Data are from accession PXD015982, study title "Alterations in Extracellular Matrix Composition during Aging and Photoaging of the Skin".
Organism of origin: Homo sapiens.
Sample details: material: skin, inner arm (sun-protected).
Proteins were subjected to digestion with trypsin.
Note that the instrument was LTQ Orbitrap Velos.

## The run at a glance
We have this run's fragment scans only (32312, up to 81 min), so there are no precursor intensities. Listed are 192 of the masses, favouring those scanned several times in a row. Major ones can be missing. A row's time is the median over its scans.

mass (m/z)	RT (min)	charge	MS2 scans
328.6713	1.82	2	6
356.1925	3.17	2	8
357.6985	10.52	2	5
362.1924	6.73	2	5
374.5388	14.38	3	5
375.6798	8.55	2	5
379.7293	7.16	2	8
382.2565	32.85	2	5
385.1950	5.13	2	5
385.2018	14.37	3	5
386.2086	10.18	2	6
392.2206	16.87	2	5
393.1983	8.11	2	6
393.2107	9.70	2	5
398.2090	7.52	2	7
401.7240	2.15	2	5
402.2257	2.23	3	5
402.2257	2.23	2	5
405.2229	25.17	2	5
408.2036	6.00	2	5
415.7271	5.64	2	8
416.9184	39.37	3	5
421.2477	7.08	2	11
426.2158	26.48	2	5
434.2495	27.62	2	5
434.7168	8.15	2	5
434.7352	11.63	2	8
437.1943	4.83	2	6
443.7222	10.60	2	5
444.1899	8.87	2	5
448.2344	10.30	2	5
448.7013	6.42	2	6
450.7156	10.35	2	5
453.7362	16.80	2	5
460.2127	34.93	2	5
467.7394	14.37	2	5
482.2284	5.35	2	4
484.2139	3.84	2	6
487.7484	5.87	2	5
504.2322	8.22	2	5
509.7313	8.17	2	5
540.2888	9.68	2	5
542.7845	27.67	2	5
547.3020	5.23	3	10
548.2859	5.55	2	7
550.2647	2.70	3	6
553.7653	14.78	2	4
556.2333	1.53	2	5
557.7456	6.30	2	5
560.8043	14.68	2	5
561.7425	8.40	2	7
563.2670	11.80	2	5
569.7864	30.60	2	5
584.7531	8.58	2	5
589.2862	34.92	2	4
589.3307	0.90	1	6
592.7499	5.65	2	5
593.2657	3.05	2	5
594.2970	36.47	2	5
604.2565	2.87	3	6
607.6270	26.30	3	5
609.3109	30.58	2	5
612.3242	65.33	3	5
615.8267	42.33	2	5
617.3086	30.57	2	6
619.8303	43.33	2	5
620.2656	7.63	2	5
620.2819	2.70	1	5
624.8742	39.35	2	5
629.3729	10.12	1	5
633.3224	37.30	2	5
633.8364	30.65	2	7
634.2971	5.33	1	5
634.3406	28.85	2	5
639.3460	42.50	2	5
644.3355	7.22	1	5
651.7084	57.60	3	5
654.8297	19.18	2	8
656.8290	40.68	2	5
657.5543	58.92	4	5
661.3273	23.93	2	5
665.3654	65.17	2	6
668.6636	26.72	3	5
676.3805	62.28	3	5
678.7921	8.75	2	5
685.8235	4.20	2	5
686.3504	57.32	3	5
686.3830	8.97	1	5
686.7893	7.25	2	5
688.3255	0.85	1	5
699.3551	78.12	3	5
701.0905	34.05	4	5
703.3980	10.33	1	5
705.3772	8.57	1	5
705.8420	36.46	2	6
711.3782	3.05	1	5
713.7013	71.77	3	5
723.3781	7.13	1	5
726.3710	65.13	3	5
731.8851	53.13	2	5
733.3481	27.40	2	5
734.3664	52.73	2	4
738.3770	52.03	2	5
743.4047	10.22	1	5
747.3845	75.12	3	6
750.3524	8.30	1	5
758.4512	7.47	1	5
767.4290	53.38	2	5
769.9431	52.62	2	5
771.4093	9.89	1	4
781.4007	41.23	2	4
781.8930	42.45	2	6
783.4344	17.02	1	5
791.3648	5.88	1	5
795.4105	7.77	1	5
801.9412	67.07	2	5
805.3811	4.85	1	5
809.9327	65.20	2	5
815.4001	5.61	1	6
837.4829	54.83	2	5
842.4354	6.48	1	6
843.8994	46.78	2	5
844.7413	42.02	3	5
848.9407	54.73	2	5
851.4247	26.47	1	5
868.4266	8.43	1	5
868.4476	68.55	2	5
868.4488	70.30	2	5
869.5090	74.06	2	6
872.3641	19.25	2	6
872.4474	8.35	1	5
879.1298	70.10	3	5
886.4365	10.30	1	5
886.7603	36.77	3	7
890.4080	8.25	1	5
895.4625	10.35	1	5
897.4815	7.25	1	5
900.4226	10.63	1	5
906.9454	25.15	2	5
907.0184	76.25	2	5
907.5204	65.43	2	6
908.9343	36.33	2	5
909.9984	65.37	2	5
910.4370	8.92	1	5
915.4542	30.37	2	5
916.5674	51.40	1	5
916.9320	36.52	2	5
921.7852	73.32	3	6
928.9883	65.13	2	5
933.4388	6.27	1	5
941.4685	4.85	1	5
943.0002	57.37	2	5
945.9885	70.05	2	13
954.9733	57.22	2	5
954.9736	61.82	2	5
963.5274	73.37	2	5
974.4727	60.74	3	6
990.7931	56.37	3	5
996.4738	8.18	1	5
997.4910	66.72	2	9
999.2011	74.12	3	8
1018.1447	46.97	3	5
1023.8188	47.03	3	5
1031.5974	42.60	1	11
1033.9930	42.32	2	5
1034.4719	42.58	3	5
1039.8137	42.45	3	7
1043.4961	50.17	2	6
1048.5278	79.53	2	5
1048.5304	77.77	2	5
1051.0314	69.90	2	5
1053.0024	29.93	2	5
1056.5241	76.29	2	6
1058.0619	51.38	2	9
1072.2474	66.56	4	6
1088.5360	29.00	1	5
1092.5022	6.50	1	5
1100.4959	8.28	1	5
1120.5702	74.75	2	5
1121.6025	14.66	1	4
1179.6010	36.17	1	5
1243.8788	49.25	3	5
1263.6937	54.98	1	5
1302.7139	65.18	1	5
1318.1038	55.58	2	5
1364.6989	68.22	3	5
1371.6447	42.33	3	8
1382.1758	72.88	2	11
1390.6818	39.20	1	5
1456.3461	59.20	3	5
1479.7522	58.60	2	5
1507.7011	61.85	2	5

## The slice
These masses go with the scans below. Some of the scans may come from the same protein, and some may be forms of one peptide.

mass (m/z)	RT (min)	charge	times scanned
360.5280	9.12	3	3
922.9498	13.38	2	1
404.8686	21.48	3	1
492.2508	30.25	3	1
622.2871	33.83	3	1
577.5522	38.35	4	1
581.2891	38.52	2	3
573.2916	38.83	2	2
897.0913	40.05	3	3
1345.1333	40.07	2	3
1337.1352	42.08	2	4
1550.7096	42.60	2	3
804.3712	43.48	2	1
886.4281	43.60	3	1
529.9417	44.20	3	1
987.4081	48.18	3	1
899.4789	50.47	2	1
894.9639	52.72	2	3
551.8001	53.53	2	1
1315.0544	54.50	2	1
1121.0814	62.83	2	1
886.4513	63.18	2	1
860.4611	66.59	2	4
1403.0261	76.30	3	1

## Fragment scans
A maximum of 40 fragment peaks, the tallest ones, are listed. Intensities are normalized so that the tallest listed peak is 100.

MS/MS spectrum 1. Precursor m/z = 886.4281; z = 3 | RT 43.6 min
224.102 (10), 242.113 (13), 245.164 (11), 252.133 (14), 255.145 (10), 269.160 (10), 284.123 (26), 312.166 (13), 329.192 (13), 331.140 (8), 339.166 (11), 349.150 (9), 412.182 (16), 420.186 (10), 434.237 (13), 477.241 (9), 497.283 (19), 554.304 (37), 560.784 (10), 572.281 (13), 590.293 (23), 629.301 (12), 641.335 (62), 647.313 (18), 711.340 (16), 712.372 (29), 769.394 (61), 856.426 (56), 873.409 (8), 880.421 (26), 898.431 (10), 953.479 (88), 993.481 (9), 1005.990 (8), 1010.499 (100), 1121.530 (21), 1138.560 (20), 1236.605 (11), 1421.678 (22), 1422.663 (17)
Assigned peaks: 329.192 is y3 +GPR, 497.283 is y5 +PA, 554.304 is y6 +G, 641.335 is y7 +S, 712.372 is y8 +A, 769.394 is y9 +G, 856.426 is y10 +S, 953.479 is y11 +P, 477.241 is y11(2+), 1010.499 is y12 +G, 1138.560 is y13 +Q, 1421.678 is y16 +PGE, 711.340 is y16(2+), 880.421 is y20(2+), 1005.990 is y23(2+) +PPG, 349.150 is b4, 590.293 is b6 +LQ, 647.313 is b7 +G, 1236.605 is b14, 255.145 is y2-17, 312.166 is y3-17, 993.481 is y12-17, 1121.530 is y13-17, 560.784 is y13-18(2+), 331.140 is b4-18, 572.281 is b6-18, 629.301 is b7-18, 224.102 is internal-PGS-18, 242.113 is internal-PGS, 252.133 is internal-GPP, 284.123 is internal-PGE, 339.166 is internal-PPGS, 412.182 is internal-PGEQ
Proposed peptide: GFSGLQGPPGPPGSPGEQGPSGASGPAGPR, 0.99

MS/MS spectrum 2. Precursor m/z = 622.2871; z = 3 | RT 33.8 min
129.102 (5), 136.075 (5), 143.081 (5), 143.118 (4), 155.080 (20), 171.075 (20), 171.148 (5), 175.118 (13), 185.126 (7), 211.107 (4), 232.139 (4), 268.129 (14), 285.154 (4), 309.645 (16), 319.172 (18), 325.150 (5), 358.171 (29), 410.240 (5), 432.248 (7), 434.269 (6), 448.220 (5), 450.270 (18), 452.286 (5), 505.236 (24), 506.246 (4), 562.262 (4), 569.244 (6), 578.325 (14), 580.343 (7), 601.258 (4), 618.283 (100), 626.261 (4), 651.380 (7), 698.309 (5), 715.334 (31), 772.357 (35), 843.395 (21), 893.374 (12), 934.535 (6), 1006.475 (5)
Assigned peaks: 175.118 is y1 +R, 232.139 is y2 +G, 319.172 is y3 +S, 505.236 is y5 +GE, 618.283 is y6 +P[Oxidation], 309.645 is y6(2+), 715.334 is y7 +P, 358.171 is y7(2+), 772.357 is y8 +G, 843.395 is y9 +A, 155.080 is b2 +GP, 268.129 is b3 +P[Oxidation], 325.150 is b4 +G, 626.261 is b7 +PM[Oxidation]G, 601.258 is y6-17, 698.309 is y7-17, 562.262 is b7-64, 143.081 is internal-P[Oxidation]G-28, 171.075 is internal-P[Oxidation]G, 185.126 is internal-LA, 211.107 is internal-PP[Oxidation]
Proposed peptide: GPP[Oxidation]GPM[Oxidation]GP[Oxidation]P[Oxidation]GLAGPP[Oxidation]GESGR, 0.45; GPP[Oxidation]GP[Oxidation]MGP[Oxidation]P[Oxidation]GLAGPP[Oxidation]GESGR, 0.20
The doubt is over which residue is modified.

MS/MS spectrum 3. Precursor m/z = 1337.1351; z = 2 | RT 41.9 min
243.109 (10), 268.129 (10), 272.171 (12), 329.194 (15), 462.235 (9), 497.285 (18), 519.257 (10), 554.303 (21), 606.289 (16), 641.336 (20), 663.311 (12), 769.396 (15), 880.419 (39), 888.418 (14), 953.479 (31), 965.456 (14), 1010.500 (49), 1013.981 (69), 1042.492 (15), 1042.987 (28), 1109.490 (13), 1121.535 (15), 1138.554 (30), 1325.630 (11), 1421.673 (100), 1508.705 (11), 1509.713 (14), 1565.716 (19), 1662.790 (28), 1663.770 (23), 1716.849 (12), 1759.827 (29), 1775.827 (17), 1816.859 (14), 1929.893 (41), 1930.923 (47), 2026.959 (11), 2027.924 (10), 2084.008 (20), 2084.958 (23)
Compared with scan 1, this peptide measures about 15.99 Da heavier. The peaks in common include scan 1's y6, y7, y9, y11, y12, y13, y16 and y20(2+). Moved by the same mass, divided by the ion's charge: that scan's y23(2+) to 1013.981.
Assigned peaks: 272.171 is y2 +PR, 329.194 is y3 +G, 497.285 is y5 +PA, 554.303 is y6 +G, 641.336 is y7 +S, 769.396 is y9 +GA, 953.479 is y11 +PS, 1010.500 is y12 +G, 1138.554 is y13 +Q, 1421.673 is y16 +PGE, 1508.705 is y17 +S, 1565.716 is y18 +G, 1662.790 is y19 +P, 1759.827 is y20 +P, 880.419 is y20(2+), 1816.859 is y21 +G, 1929.893 is y22 +P[Oxidation], 965.456 is y22(2+), 2026.959 is y23 +P, 1013.981 is y23(2+), 1042.492 is y24(2+) +G, 462.235 is b5, 1663.770 is b18, 1121.535 is y13-17, 268.129 is internal-GPP[Oxidation], 519.257 is internal-PP[Oxidation]GPPG, 1042.987 is y24(2+) iso1, 1509.713 is y17 iso1
Proposed peptide: GFSGLQGPP[Oxidation]GPPGSPGEQGPSGASGPAGPR, 0.65; GFSGLQGPPGPP[Oxidation]GSPGEQGPSGASGPAGPR, 0.10
The doubt is over which residue is modified.

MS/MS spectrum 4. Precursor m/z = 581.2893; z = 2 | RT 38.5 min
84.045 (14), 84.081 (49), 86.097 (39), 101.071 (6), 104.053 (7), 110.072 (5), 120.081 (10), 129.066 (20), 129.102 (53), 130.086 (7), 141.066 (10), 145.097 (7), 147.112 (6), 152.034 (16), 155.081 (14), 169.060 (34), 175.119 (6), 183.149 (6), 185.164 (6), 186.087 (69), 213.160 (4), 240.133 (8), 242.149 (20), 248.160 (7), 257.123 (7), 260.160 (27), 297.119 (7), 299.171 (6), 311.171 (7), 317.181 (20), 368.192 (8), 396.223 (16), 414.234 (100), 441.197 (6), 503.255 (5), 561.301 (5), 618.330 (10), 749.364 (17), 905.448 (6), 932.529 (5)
Assigned peaks: 147.112 is y1 +K, 260.160 is y2 +P[Oxidation], 317.181 is y3 +G, 414.234 is y4 +P, 561.301 is y5 +F, 749.364 is y7 +MG, 905.448 is y9 +GV, 186.087 is b2 +GQ, 257.123 is b3 +A, 129.102 is y1-18, 130.086 is y1-17, 242.149 is y2-18, 299.171 is y3-18, 396.223 is y4-18, 169.060 is b2-17, 297.119 is b4-17, 129.066 is internal-AG, 155.081 is internal-PG, 84.045 is imm(Q-17), 84.081 is imm(K-17), 101.071 is imm(Q), 104.053 is imm(M), 120.081 is imm(F)
Proposed peptide: GQAGVMGFPGP[Oxidation]K, 0.90

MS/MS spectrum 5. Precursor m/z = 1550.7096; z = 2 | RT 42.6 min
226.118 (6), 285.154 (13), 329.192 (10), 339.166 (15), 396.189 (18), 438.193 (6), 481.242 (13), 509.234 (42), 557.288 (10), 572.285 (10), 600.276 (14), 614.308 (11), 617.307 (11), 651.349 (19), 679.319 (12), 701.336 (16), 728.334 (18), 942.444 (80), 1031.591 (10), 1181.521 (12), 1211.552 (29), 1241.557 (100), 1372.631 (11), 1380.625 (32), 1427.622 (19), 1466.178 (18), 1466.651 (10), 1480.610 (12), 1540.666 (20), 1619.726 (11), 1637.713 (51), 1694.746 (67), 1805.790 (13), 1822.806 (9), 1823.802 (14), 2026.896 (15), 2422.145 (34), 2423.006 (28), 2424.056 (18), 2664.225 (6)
Assigned peaks: 329.192 is y3 +GPR, 557.288 is y5 +PM, 614.308 is y6 +G, 701.336 is y7 +S, 942.444 is y10 +P[Oxidation]GA, 1241.557 is y13 +P[Oxidation]GE, 1427.622 is y15 +GE, 1540.666 is y16 +P[Oxidation], 1637.713 is y17 +P, 1694.746 is y18 +G, 1822.806 is y19 +Q, 2026.896 is y21 +GF, 1211.552 is y25(2+), 1380.625 is y29(2+), 1619.726 is y17-18, 1805.790 is y19-17, 226.118 is internal-PQ, 339.166 is internal-PP[Oxidation]GA, 396.189 is internal-P[Oxidation]GPQ, 509.234 is internal-P[Oxidation]GPP[Oxidation]GA, 600.276 is internal-P[Oxidation]GPQGF, 1823.802 is y19 iso1
Proposed peptide: GLP[Oxidation]GPP[Oxidation]GAP[Oxidation]GPQGFQGPP[Oxidation]GEP[Oxidation]GEP[Oxidation]GASGPMGPR, 0.35

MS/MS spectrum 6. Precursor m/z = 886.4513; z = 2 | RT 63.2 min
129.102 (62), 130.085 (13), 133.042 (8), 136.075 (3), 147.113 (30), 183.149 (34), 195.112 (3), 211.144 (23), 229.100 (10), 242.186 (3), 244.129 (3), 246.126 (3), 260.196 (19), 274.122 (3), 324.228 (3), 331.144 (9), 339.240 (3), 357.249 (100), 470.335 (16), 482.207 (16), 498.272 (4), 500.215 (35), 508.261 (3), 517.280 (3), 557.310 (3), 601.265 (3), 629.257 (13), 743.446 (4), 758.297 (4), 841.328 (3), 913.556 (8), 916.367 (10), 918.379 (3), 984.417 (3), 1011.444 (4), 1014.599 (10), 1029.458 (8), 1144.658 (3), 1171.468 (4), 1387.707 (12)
Assigned peaks: 147.113 is y1 +K, 260.196 is y2 +L, 357.249 is y3 +P, 470.335 is y4 +L, 743.446 is y6 +C[Carbamidomethyl]L, 913.556 is y8 +GL, 1014.599 is y9 +T, 1387.707 is y12 +DEE, 500.215 is b4, 629.257 is b5 +E, 758.297 is b6 +E, 916.367 is b8 +TG, 1029.458 is b9 +L, 129.102 is y1-18, 130.085 is y1-17, 242.186 is y2-18, 339.240 is y3-18, 482.207 is b4-18, 841.328 is b7-18, 1011.444 is b9-18, 1171.468 is b10-18, 229.100 is a2, 601.265 is a5, 183.149 is internal-LP-28, 211.144 is internal-LP, 244.129 is internal-KD, 246.126 is internal-LC[Carbamidomethyl]-28, 274.122 is internal-LC[Carbamidomethyl], 324.228 is internal-LLP, 331.144 is internal-GLC[Carbamidomethyl], 133.042 is imm(C(cam))
Proposed peptide: C[Pyro-carbamidomethyl]IKDEETGLC[Carbamidomethyl]LLPLK, 0.70

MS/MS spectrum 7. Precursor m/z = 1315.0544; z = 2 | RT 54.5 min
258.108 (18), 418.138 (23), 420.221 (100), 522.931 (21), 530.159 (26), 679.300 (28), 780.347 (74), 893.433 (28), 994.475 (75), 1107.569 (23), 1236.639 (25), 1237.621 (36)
Assigned peaks: 420.221 is y4, 679.300 is y7 +GSD, 780.347 is y8 +T, 893.433 is y9 +I, 994.475 is y10 +T, 1107.569 is y11 +I, 258.108 is internal-EQ, 418.138 is internal-C[Carbamidomethyl]EQ
Proposed peptide: ELC[Carbamidomethyl]EQEC[Carbamidomethyl]EWEEITITGSDGSTR, 0.90

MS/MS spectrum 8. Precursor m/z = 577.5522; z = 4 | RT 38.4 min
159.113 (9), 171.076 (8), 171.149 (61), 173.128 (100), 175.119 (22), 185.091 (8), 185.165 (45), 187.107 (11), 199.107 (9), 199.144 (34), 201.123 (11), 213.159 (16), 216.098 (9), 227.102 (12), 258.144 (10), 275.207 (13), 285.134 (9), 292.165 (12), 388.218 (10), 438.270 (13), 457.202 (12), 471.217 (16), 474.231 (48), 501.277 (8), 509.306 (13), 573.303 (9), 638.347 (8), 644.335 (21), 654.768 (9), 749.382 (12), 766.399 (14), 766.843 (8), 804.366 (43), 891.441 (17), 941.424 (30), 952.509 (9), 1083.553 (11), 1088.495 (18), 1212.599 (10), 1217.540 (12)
Assigned peaks: 275.207 is y2 +KK, 438.270 is y3 +Y, 509.306 is y4 +A, 638.347 is y5 +E, 766.399 is y6 +Q, 952.509 is y8 +SV, 1083.553 is y9 +M, 1212.599 is y10 +E, 891.441 is y15(2+), 199.144 is b2 +VV, 749.382 is y6-17, 171.149 is a2, 573.303 is p-17(4+)
Proposed peptide: VVIVDPETNKEMSVQEAYKK, 0.99

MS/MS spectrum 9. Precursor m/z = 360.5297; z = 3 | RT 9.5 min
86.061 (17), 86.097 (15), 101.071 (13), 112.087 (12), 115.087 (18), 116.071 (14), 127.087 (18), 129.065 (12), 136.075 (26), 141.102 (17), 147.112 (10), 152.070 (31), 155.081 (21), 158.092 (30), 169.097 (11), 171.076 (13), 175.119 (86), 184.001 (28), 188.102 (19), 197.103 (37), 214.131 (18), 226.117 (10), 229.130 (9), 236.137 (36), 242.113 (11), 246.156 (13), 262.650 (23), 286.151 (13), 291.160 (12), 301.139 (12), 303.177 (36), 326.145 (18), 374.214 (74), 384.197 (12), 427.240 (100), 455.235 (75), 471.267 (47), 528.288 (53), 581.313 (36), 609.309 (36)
Assigned peaks: 175.119 is y1 +R, 246.156 is y2 +A, 303.177 is y3 +G, 374.214 is y4 +A, 471.267 is y5 +P, 236.137 is y5(2+), 528.288 is y6 +G, 214.131 is b2 +GR, 384.197 is b4 +P[Oxidation]G, 455.235 is b5 +A, 609.309 is b7 +PG, 158.092 is y1-17, 229.130 is y2-17, 286.151 is y3-17, 197.103 is b2-17, 427.240 is a5, 581.313 is a7, 101.071 is internal-GA-28, 127.087 is internal-PG-28, 129.065 is internal-GA, 141.102 is internal-AP-28, 155.081 is internal-PG, 169.097 is internal-AP, 171.076 is internal-P[Oxidation]G, 226.117 is internal-GAP, 242.113 is internal-P[Oxidation]GA, 112.087 is imm(R-17)
Proposed peptide: GRP[Oxidation]GAPGPAGAR, 0.40

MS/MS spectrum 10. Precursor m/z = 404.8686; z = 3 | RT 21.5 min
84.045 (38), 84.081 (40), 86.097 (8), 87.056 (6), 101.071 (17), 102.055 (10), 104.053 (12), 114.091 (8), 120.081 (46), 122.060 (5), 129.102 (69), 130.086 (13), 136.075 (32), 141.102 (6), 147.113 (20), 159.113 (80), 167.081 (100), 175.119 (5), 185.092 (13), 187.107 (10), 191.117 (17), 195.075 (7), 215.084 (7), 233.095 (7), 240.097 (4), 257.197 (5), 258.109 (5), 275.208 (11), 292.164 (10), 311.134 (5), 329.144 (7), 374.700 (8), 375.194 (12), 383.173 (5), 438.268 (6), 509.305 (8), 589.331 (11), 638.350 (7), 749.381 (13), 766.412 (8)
Against scan 8, this peptide measures about 1094.60 Da lighter. Shared peaks include that scan's y2, y3, y4, y5 and y6.
Assigned peaks: 147.113 is y1 +K, 275.208 is y2 +K, 438.268 is y3 +Y, 509.305 is y4 +A, 638.350 is y5 +E, 766.412 is y6 +Q, 129.102 is y1-18, 130.086 is y1-17, 257.197 is y2-18, 749.381 is y6-17, 374.700 is y6-18(2+), 375.194 is y6-17(2+), 102.055 is a1, 233.095 is a2, 311.134 is internal-QEA-18, 329.144 is internal-QEA, 84.045 is imm(E-18), 84.081 is imm(K-17), 101.071 is imm(Q), 104.053 is imm(M), 136.075 is imm(Y)
Proposed peptide: EMSVQEAYKK, 0.99

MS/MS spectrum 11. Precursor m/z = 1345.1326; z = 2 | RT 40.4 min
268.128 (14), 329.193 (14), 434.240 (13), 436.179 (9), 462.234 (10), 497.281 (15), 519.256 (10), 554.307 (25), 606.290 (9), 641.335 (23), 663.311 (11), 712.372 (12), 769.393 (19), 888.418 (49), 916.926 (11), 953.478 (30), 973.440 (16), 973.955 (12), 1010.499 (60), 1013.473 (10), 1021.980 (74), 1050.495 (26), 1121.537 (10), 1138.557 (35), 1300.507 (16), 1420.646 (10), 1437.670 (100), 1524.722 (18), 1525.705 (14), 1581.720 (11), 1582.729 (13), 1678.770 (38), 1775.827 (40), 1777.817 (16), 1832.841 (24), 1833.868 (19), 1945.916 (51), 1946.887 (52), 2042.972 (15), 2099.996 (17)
Compared with scan 1, this peptide measures about 31.99 Da heavier. Recurring here: scan 1's y5, y6, y7, y8, y9, y11, y12 and y13. Shifted by that mass, divided by the ion's charge: that scan's y23(2+) to 1021.980.
Assigned peaks: 329.193 is y3 +GPR, 497.281 is y5 +PA, 554.307 is y6 +G, 641.335 is y7 +S, 712.372 is y8 +A, 769.393 is y9 +G, 953.478 is y11 +PS, 1010.499 is y12 +G, 1138.557 is y13 +Q, 1437.670 is y16 +P[Oxidation]GE, 1581.720 is y18 +GS, 1678.770 is y19 +P, 1775.827 is y20 +P, 888.418 is y20(2+), 1832.841 is y21 +G, 916.926 is y21(2+), 1945.916 is y22 +P[Oxidation], 1021.980 is y23(2+) +P, 1050.495 is y24(2+) +G, 462.234 is b5, 1121.537 is y13-17, 1420.646 is y16-17, 1013.473 is y23-17(2+), 434.240 is a5, 268.128 is internal-GPP[Oxidation], 519.256 is internal-PP[Oxidation]GPPG, 1582.729 is y18 iso1
Proposed peptide: GFSGLQGPP[Oxidation]GPPGSP[Oxidation]GEQGPSGASGPAGPR, 0.75

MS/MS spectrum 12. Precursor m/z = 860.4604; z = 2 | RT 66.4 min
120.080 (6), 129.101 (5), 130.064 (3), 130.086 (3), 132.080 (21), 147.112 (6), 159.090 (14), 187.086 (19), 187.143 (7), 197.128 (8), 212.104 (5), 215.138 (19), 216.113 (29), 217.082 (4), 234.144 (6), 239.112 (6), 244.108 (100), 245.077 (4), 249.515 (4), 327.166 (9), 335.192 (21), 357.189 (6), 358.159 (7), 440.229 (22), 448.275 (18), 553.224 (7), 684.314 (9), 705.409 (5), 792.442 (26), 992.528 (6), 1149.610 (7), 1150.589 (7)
Assigned peaks: 147.112 is y1 +K, 234.144 is y2 +S, 335.192 is y3 +T, 448.275 is y4 +I, 705.409 is y7 +GSI, 792.442 is y8 +S, 1149.610 is y11 +DEI, 244.108 is b2 +GW, 357.189 is b3 +I, 129.101 is y1-18, 130.086 is y1-17, 440.229 is b4-18, 216.113 is a2, 187.143 is internal-IT-28, 197.128 is internal-IT-18, 215.138 is internal-IT, 217.082 is internal-DE-28, 245.077 is internal-DE, 358.159 is internal-IDE, 159.090 is imm(W)
Proposed peptide: GWITIDEISGSIITSK, 0.99

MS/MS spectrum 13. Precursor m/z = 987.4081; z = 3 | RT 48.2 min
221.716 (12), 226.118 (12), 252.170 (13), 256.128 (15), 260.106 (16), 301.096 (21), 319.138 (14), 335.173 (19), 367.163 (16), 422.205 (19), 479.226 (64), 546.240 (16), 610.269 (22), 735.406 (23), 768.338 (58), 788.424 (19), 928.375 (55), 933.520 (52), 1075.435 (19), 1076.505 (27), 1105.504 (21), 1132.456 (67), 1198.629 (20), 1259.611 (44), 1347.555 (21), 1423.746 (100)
Assigned peaks: 335.173 is y3 +GMK, 422.205 is y4 +S, 479.226 is y5 +G, 610.269 is y6 +M, 768.338 is y8 +GT, 928.375 is y9 +C[Carbamidomethyl], 1075.435 is y10 +F, 1132.456 is y11 +G, 1347.555 is y13 +SQ, 260.106 is b2 +VC[Carbamidomethyl], 319.138 is a3
Proposed peptide: VC[Carbamidomethyl]SANGFMTQTTNNSSQGFC[Carbamidomethyl]GTMGSGMK, 0.90

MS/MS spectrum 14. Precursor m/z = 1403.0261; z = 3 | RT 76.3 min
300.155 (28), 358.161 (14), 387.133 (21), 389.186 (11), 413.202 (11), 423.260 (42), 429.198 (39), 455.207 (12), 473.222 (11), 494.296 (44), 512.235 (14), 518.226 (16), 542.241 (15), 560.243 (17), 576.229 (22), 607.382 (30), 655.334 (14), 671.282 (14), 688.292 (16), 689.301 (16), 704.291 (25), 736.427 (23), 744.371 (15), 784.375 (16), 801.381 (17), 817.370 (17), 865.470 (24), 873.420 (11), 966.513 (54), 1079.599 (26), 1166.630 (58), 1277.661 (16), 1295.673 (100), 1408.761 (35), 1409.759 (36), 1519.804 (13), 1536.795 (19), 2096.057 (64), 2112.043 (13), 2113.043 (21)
Assigned peaks: nothing assigned
Proposed peptide: no peptide assigned

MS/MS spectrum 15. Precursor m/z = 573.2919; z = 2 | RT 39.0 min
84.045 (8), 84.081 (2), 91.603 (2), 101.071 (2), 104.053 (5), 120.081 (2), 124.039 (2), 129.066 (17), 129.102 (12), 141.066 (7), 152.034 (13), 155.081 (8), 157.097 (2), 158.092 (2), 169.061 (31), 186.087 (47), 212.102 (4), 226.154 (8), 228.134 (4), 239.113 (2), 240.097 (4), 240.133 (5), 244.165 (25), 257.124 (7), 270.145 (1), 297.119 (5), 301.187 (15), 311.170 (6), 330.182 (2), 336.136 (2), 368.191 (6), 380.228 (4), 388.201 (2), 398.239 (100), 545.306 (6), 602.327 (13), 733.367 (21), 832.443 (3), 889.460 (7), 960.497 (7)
Compared with scan 4, this peptide measures about 15.99 Da lighter. Shared peaks include scan 4's b2 and b3. Moved by the same mass: scan 4's y2 to 244.165, y3 to 301.187, y4 to 398.239, y5 to 545.306, y7 to 733.367.
Assigned peaks: 244.165 is y2 +PK, 301.187 is y3 +G, 398.239 is y4 +P, 545.306 is y5 +F, 602.327 is y6 +G, 733.367 is y7 +M, 832.443 is y8 +V, 889.460 is y9 +G, 960.497 is y10 +A, 186.087 is b2 +GQ, 257.124 is b3 +A, 129.102 is y1-18, 226.154 is y2-18, 380.228 is y4-18, 169.061 is b2-17, 239.113 is b3-18, 240.097 is b3-17, 297.119 is b4-17, 158.092 is a2, 129.066 is internal-AG, 155.081 is internal-PG, 157.097 is internal-GV, 228.134 is internal-AGV, 336.136 is internal-MGF, 84.045 is imm(Q-17), 84.081 is imm(K-17), 101.071 is imm(Q), 104.053 is imm(M), 120.081 is imm(F)
Proposed peptide: GQAGVMGFPGPK, 0.99

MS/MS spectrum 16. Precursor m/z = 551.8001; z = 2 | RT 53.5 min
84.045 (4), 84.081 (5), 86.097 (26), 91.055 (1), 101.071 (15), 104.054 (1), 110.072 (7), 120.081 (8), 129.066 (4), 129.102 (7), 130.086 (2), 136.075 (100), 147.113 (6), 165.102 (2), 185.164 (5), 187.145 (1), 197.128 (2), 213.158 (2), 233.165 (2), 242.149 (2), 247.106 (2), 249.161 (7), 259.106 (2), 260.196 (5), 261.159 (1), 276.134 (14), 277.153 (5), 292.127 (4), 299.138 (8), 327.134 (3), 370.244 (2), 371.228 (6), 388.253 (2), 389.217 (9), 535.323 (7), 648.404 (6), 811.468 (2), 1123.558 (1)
Assigned peaks: 147.113 is y1 +K, 260.196 is y2 +I, 388.253 is y3 +Q, 648.404 is y5 +FL, 811.468 is y6 +Y, 292.127 is b2 +YQ, 129.102 is y1-18, 130.086 is y1-17, 370.244 is y3-18, 371.228 is y3-17, 233.165 is internal-FL-28, 242.149 is internal-LQ, 261.159 is internal-FL, 389.217 is internal-FLQ, 84.045 is imm(Q-17), 84.081 is imm(K-17), 86.097 is imm(L/I), 101.071 is imm(Q), 120.081 is imm(F), 136.075 is imm(Y)
Proposed peptide: YQYFLQIK, 0.98

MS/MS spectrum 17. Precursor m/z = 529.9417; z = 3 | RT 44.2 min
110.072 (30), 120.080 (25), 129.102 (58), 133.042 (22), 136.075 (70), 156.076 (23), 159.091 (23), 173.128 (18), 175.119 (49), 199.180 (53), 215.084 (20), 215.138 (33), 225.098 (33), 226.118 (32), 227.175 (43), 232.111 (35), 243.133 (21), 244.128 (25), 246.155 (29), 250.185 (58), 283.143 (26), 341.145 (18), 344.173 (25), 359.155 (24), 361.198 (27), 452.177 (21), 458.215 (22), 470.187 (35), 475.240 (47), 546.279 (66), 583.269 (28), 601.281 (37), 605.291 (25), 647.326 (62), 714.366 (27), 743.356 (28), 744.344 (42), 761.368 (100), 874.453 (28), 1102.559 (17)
Assigned peaks: 175.119 is y1 +R, 361.198 is y2 +W, 475.240 is y3 +N, 546.279 is y4 +A, 647.326 is y5 +T, 761.368 is y6 +N, 874.453 is y7 +I, 1102.559 is y9 +DL, 243.133 is b2 +IE, 601.281 is b5 +DKD, 714.366 is b6 +L, 344.173 is y2-17, 458.215 is y3-17, 743.356 is y6-18, 744.344 is y6-17, 583.269 is b5-18, 215.138 is a2, 199.180 is internal-LI-28, 227.175 is internal-LI, 244.128 is internal-DK, 359.155 is internal-DKD, 159.091 is imm(W)
Proposed peptide: IEDKDLINTANWR, 0.99

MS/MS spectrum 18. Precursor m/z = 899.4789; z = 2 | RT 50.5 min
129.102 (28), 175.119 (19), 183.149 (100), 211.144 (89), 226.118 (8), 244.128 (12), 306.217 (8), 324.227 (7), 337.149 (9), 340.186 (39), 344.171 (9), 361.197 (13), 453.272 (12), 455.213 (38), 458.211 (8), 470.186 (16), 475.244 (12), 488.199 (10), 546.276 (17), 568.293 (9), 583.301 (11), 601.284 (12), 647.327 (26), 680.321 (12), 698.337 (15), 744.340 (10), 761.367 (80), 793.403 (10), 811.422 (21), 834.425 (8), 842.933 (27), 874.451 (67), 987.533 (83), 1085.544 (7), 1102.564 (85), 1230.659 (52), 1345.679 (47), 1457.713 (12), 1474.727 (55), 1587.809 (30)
Against scan 17, this peptide measures about 210.14 Da heavier. Recurring here: scan 17's y1, y2, y3, y4, y5, y6, y7 and y9. Shifted by that mass: scan 17's b2 to 453.272 (b4 here), b5 to 811.422 (b7 here).
Assigned peaks: 175.119 is y1 +R, 361.197 is y2 +W, 475.244 is y3 +N, 546.276 is y4 +A, 647.327 is y5 +T, 761.367 is y6 +N, 874.451 is y7 +I, 987.533 is y8 +L, 1102.564 is y9 +D, 1230.659 is y10 +K, 1345.679 is y11 +D, 1474.727 is y12 +E, 1587.809 is y13 +I, 842.933 is y14(2+) +P, 211.144 is b2 +IP, 324.227 is b3 +I, 453.272 is b4 +E, 568.293 is b5 +D, 811.422 is b7 +KD, 344.171 is y2-17, 458.211 is y3-17, 744.340 is y6-17, 1085.544 is y9-17, 1457.713 is y12-17, 834.425 is y14-17(2+), 306.217 is b3-18, 793.403 is b7-18, 183.149 is a2, 244.128 is internal-DK, 340.186 is internal-PIE, 455.213 is internal-PIED, 488.199 is internal-EDKD, 698.337 is internal-PIEDKD
Proposed peptide: IPIEDKDLINTANWR, 0.99

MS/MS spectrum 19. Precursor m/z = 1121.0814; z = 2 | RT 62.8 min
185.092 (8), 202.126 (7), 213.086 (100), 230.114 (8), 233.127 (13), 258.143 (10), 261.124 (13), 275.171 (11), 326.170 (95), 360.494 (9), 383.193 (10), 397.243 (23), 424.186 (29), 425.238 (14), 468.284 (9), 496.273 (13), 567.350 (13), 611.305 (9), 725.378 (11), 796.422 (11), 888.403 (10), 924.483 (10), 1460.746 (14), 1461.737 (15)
Assigned peaks: 275.171 is y2 +QK, 725.378 is y6, 796.422 is y7 +A, 924.483 is y8 +Q, 1460.746 is y12, 383.193 is b4, 496.273 is b5 +L, 258.143 is y2-17, 468.284 is a5, 1461.737 is y12 iso1
Proposed peptide: GLPDLVADPYYIQASTYVQK, 0.90

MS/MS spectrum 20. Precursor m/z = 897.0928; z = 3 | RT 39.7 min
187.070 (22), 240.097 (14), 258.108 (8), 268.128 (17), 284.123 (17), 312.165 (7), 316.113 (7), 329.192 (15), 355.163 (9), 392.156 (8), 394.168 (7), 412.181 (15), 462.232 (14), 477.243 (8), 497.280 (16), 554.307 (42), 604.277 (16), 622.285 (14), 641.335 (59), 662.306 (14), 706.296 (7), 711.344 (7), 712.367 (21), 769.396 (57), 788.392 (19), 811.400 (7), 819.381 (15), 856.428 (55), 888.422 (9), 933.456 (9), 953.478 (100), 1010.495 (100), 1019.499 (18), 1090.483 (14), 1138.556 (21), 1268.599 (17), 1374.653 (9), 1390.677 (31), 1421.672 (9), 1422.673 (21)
Assigned peaks: 329.192 is y3 +GPR, 497.280 is y5 +PA, 554.307 is y6 +G, 641.335 is y7 +S, 712.367 is y8 +A, 769.396 is y9 +G, 856.428 is y10 +S, 953.478 is y11 +P, 477.243 is y11(2+), 1010.495 is y12 +G, 1138.556 is y13 +Q, 1421.672 is y16 +PGE, 711.344 is y16(2+), 888.422 is y20(2+), 462.232 is b5, 1268.599 is b14, 1422.673 is b16 +PG, 312.165 is y3-17, 187.070 is internal-GE, 240.097 is internal-EQ-18, 258.108 is internal-EQ, 268.128 is internal-GPP[Oxidation], 284.123 is internal-PGE, 355.163 is internal-PP[Oxidation]GS, 412.181 is internal-PGEQ
Proposed peptide: GFSGLQGPP[Oxidation]GPP[Oxidation]GSPGEQGPSGASGPAGPR, 0.35

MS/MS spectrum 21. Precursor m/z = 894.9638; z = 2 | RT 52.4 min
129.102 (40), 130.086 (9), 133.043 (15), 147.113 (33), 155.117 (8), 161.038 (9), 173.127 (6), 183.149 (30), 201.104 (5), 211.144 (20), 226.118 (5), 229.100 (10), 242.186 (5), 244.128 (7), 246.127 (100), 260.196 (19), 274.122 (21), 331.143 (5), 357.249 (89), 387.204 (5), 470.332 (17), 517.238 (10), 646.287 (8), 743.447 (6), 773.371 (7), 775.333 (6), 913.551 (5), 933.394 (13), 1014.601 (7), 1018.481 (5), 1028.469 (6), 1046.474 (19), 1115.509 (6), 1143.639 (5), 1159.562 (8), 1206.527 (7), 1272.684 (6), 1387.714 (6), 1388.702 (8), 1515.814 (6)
Assigned peaks: 147.113 is y1 +K, 260.196 is y2 +L, 357.249 is y3 +P, 470.332 is y4 +L, 743.447 is y6 +C[Carbamidomethyl]L, 913.551 is y8 +GL, 1014.601 is y9 +T, 1143.639 is y10 +E, 1272.684 is y11 +E, 1387.714 is y12 +D, 1515.814 is y13 +K, 274.122 is b2 +C[Carbamidomethyl]I, 517.238 is b4 +KD, 646.287 is b5 +E, 775.333 is b6 +E, 933.394 is b8 +TG, 1046.474 is b9 +L, 1206.527 is b10 +C[Carbamidomethyl], 129.102 is y1-18, 130.086 is y1-17, 242.186 is y2-18, 1028.469 is b9-18, 133.043 is a1, 246.127 is a2, 1018.481 is a9, 183.149 is internal-LP-28, 211.144 is internal-LP, 244.128 is internal-KD, 331.143 is internal-GLC[Carbamidomethyl], 387.204 is internal-LC[Carbamidomethyl]L
Proposed peptide: C[Carbamidomethyl]IKDEETGLC[Carbamidomethyl]LLPLK, 0.99

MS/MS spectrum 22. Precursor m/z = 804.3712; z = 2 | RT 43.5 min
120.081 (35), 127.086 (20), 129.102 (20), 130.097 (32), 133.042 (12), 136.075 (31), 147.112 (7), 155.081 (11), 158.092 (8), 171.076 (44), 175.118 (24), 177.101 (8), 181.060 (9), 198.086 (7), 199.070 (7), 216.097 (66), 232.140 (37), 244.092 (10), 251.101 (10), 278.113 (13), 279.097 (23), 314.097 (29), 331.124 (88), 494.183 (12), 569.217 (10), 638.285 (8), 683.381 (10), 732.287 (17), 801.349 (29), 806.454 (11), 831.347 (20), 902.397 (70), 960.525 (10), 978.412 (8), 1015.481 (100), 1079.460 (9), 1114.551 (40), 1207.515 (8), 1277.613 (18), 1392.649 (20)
Assigned peaks: 175.118 is y1 +R, 232.140 is y2 +G, 638.285 is y5 +NYE, 801.349 is y6 +Y, 902.397 is y7 +T, 1015.481 is y8 +L, 1114.551 is y9 +V, 1277.613 is y10 +Y, 1392.649 is y11 +D, 216.097 is b2 +SQ, 331.124 is b3 +D, 494.183 is b4 +Y, 158.092 is y1-17, 198.086 is b2-18, 199.070 is b2-17, 314.097 is b3-17, 244.092 is internal-QD, 251.101 is internal-DY-28, 278.113 is internal-YN, 279.097 is internal-DY, 136.075 is imm(Y)
Proposed peptide: SQDYVLTYNYEGR, 0.99

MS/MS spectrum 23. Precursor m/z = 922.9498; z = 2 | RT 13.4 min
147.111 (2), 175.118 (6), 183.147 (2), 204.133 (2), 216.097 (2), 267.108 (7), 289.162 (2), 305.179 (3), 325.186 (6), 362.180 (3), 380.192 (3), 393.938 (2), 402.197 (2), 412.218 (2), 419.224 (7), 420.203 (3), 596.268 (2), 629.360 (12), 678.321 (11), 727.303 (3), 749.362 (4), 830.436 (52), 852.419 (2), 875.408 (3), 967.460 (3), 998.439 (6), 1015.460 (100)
Assigned peaks: nothing assigned
Proposed peptide: not identified

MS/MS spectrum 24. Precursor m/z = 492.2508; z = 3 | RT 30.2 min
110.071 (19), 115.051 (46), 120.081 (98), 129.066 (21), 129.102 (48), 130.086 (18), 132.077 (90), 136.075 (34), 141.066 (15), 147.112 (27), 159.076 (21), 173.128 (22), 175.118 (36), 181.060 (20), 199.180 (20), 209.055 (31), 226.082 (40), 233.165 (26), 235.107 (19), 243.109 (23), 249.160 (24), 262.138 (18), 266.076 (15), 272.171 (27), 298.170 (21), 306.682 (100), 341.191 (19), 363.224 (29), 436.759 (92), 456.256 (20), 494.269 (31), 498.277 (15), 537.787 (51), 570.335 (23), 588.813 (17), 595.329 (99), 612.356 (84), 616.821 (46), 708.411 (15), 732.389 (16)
Assigned peaks: 175.118 is y1 +R, 272.171 is y2 +P, 612.356 is y5 +PSR, 306.682 is y5(2+), 363.224 is y6(2+) +L, 436.759 is y7(2+) +F, 494.269 is y8(2+) +D, 537.787 is y9(2+) +S, 616.821 is y11(2+) +GT, 243.109 is b2 +NQ, 498.277 is y4-17, 595.329 is y5-17, 298.170 is y5-17(2+), 708.411 is y6-17, 226.082 is b2-17, 141.066 is internal-GT-18, 159.076 is internal-GT, 341.191 is internal-PSR, 120.081 is imm(F)
Proposed peptide: NQGTSDFLPSRPR, 0.99

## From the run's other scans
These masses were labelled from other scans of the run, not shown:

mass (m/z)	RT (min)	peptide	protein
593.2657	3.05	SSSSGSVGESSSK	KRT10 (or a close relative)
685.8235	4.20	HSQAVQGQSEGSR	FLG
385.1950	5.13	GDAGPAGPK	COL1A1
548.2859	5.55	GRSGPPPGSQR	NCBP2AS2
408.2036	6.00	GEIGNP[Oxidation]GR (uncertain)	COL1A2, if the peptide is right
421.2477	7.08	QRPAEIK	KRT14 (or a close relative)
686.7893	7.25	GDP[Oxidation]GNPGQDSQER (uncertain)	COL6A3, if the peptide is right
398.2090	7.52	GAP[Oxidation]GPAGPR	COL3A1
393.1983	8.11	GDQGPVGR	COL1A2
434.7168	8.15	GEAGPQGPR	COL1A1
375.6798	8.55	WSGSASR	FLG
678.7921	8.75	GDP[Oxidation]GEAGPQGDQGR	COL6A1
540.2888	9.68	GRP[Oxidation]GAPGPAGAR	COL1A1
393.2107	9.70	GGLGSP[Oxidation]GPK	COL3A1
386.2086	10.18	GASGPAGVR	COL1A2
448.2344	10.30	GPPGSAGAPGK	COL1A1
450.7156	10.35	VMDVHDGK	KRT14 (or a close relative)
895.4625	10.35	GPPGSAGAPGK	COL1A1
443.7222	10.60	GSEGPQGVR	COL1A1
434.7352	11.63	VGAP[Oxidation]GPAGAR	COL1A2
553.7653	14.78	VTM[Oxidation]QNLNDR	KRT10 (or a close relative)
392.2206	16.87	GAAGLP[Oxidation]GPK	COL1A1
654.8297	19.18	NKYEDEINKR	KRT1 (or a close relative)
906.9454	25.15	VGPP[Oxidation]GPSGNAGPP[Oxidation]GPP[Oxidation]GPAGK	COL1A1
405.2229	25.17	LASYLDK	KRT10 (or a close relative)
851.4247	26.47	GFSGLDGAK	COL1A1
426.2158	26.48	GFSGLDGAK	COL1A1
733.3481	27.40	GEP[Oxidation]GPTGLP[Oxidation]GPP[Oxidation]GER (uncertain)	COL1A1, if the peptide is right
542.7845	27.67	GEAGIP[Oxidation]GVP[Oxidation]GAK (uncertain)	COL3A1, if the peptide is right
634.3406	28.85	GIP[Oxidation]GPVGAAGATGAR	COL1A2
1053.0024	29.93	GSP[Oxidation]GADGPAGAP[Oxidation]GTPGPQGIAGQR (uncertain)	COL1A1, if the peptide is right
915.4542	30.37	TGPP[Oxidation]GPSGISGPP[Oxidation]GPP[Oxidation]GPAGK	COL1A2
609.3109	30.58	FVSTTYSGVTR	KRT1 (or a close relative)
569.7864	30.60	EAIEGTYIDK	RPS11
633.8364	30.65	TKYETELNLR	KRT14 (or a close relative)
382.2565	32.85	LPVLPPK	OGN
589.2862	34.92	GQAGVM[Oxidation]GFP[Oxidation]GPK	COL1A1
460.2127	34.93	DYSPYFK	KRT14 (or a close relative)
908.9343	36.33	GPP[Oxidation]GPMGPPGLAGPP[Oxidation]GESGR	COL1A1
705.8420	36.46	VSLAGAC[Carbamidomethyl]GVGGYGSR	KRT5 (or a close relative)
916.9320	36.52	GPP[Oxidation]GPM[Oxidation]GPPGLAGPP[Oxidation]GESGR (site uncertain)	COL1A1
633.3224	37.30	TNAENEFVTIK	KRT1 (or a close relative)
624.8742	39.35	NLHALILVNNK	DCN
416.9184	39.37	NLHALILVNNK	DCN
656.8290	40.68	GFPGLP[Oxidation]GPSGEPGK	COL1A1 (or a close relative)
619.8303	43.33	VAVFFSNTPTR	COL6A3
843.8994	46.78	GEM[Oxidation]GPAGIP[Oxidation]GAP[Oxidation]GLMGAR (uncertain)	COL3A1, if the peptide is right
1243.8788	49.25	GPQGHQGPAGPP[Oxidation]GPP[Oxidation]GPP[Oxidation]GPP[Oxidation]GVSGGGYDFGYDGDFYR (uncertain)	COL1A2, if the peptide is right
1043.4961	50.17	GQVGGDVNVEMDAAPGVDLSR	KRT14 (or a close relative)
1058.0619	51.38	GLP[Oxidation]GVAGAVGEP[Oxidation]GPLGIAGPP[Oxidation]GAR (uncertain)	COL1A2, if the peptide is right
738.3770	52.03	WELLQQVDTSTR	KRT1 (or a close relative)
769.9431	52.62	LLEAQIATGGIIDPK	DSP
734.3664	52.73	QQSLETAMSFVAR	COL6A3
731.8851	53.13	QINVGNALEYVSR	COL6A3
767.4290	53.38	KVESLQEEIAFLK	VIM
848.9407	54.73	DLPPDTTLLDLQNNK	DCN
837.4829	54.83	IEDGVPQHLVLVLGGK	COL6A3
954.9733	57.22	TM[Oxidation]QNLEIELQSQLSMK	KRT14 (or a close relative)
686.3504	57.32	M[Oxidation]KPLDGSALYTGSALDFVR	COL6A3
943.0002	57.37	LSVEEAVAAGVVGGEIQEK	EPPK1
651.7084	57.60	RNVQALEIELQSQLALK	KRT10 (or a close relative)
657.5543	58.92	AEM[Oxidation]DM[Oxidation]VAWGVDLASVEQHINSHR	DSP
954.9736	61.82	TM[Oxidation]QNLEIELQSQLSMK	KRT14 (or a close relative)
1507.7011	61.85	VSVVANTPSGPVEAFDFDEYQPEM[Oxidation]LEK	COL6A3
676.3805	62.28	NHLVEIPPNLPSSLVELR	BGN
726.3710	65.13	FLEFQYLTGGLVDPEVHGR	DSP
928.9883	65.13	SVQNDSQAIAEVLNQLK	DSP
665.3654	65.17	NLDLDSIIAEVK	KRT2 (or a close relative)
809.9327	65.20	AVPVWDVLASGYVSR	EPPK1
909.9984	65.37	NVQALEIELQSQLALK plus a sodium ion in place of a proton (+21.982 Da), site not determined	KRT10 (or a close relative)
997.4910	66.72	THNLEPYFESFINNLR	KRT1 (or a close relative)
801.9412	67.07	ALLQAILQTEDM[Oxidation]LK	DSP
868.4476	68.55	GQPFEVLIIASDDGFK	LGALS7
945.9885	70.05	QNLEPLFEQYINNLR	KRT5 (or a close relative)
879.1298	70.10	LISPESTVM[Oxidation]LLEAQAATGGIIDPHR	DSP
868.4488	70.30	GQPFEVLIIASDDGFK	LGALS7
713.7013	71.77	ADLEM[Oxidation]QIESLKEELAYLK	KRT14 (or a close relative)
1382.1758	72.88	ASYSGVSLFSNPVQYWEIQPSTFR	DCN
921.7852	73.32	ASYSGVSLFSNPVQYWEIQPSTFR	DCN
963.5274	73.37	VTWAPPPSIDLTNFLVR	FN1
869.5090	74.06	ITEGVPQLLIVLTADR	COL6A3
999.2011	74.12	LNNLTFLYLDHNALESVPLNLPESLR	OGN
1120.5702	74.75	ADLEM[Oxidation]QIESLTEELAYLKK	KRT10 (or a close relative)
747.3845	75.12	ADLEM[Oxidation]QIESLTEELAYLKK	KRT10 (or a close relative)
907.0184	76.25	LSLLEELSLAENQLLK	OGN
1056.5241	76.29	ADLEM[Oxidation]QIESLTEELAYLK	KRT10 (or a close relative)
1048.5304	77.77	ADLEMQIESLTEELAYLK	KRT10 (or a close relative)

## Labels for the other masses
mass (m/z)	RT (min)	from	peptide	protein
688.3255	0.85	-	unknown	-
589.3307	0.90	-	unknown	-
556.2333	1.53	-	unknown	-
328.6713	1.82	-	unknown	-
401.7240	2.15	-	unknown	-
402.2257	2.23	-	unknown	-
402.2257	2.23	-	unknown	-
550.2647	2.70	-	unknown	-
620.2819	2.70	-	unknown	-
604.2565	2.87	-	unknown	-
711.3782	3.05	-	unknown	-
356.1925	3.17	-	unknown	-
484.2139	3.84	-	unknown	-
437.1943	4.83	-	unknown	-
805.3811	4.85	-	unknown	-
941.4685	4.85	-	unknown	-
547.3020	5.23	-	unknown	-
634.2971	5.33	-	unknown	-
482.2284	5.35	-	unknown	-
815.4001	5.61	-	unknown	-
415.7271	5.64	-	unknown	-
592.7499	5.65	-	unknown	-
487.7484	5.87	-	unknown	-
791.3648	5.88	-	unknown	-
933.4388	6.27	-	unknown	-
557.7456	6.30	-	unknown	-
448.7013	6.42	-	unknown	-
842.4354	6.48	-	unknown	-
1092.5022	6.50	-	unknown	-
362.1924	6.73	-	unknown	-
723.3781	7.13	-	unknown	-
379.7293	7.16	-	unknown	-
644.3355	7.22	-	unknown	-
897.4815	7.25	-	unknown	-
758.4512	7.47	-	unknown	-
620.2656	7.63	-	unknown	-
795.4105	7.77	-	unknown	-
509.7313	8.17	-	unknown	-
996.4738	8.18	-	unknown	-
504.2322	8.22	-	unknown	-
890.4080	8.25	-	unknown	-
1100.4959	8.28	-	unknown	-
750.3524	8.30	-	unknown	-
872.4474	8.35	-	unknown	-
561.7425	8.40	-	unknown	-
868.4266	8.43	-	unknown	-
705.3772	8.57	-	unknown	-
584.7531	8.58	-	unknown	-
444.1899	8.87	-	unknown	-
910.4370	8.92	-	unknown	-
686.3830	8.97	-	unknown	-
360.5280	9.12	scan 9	GRP[Oxidation]GAPGPAGAR (only a guess)	COL1A1, if the peptide is right
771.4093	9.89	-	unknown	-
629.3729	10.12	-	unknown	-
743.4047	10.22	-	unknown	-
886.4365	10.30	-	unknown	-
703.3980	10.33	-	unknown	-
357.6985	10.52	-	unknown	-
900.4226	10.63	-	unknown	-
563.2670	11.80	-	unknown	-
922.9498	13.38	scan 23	unknown	-
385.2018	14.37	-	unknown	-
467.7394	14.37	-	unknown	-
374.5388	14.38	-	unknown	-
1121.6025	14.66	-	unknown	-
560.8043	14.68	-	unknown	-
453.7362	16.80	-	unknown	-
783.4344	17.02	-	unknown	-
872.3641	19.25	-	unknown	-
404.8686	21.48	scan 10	EMSVQEAYKK	DSP
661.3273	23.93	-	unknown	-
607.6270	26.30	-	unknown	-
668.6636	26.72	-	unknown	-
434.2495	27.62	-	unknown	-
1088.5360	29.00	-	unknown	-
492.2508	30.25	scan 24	NQGTSDFLPSRPR	LOX
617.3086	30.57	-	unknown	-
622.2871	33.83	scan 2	GPP[Oxidation]GPM[Oxidation]GP[Oxidation]P[Oxidation]GLAGPP[Oxidation]GESGR (only a guess)	COL1A1, if the peptide is right
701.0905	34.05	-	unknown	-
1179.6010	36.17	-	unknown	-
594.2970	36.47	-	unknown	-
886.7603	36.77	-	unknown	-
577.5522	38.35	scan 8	VVIVDPETNKEMSVQEAYKK	DSP
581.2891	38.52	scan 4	GQAGVMGFPGP[Oxidation]K	COL1A1
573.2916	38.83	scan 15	GQAGVMGFPGPK	COL1A1
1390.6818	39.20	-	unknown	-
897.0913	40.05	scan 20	GFSGLQGPP[Oxidation]GPP[Oxidation]GSPGEQGPSGASGPAGPR (only a guess)	COL1A1, if the peptide is right
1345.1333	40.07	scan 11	GFSGLQGPP[Oxidation]GPPGSP[Oxidation]GEQGPSGASGPAGPR (uncertain)	COL1A1, if the peptide is right
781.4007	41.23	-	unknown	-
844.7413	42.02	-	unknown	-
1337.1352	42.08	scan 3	GFSGLQGPP[Oxidation]GPPGSPGEQGPSGASGPAGPR (uncertain)	COL1A1, if the peptide is right
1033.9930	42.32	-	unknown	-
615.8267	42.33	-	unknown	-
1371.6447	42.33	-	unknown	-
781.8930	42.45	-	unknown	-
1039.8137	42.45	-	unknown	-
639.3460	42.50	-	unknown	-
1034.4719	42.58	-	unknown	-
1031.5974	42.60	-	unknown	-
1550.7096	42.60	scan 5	GLP[Oxidation]GPP[Oxidation]GAP[Oxidation]GPQGFQGPP[Oxidation]GEP[Oxidation]GEP[Oxidation]GASGPMGPR (only a guess)	COL1A1, if the peptide is right
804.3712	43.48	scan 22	SQDYVLTYNYEGR	DSC3
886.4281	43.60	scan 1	GFSGLQGPPGPPGSPGEQGPSGASGPAGPR	COL1A1
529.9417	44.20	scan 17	IEDKDLINTANWR	DSC3
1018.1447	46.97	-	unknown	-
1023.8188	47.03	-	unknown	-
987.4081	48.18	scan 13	VC[Carbamidomethyl]SANGFMTQTTNNSSQGFC[Carbamidomethyl]GTMGSGMK	DSC3
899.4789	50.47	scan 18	IPIEDKDLINTANWR	DSC3
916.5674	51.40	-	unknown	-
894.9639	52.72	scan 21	C[Carbamidomethyl]IKDEETGLC[Carbamidomethyl]LLPLK	DSP
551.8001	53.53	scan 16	YQYFLQIK	PTPN4
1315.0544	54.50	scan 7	ELC[Carbamidomethyl]EQEC[Carbamidomethyl]EWEEITITGSDGSTR	DSP
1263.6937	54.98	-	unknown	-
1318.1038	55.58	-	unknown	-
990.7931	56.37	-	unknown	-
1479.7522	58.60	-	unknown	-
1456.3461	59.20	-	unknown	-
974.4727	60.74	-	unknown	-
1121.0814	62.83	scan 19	GLPDLVADPYYIQASTYVQK	LOX
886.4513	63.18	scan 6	C[Pyro-carbamidomethyl]IKDEETGLC[Carbamidomethyl]LLPLK (uncertain)	DSP, if the peptide is right
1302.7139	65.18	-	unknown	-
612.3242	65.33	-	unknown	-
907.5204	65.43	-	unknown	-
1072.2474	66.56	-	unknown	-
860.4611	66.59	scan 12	GWITIDEISGSIITSK	DSC3
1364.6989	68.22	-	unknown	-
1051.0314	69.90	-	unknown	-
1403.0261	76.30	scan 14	unknown	-
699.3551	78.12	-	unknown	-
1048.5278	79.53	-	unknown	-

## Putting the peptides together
- Scans 1, 4 and 15: 2 peptides of Collagen alpha-1(I) chain (COL1A1, P02452). These scans cover residues 575-586 and 1112-1141 of its 1464 residues. Scans 2, 3, 5, 9, 11 and 20 may belong here too.
- Scans 7, 8, 10 and 21: 4 peptides of Desmoplakin (DSP, P15924). These scans cover residues 2433-2447, 2466-2485 and 2495-2516 of its 2871 residues. Scan 6 may belong here too.
- Scans 12, 13, 17, 18 and 22: 5 peptides of Desmocollin-3 (DSC3, Q14574). These scans cover residues 376-390, 516-531, 745-772 and 845-857 of its 896 residues.
- Scans 19 and 24: 2 peptides of Protein-lysine 6-oxidase (LOX, P28300). These scans cover residues 211-230 and 271-283 of its 417 residues.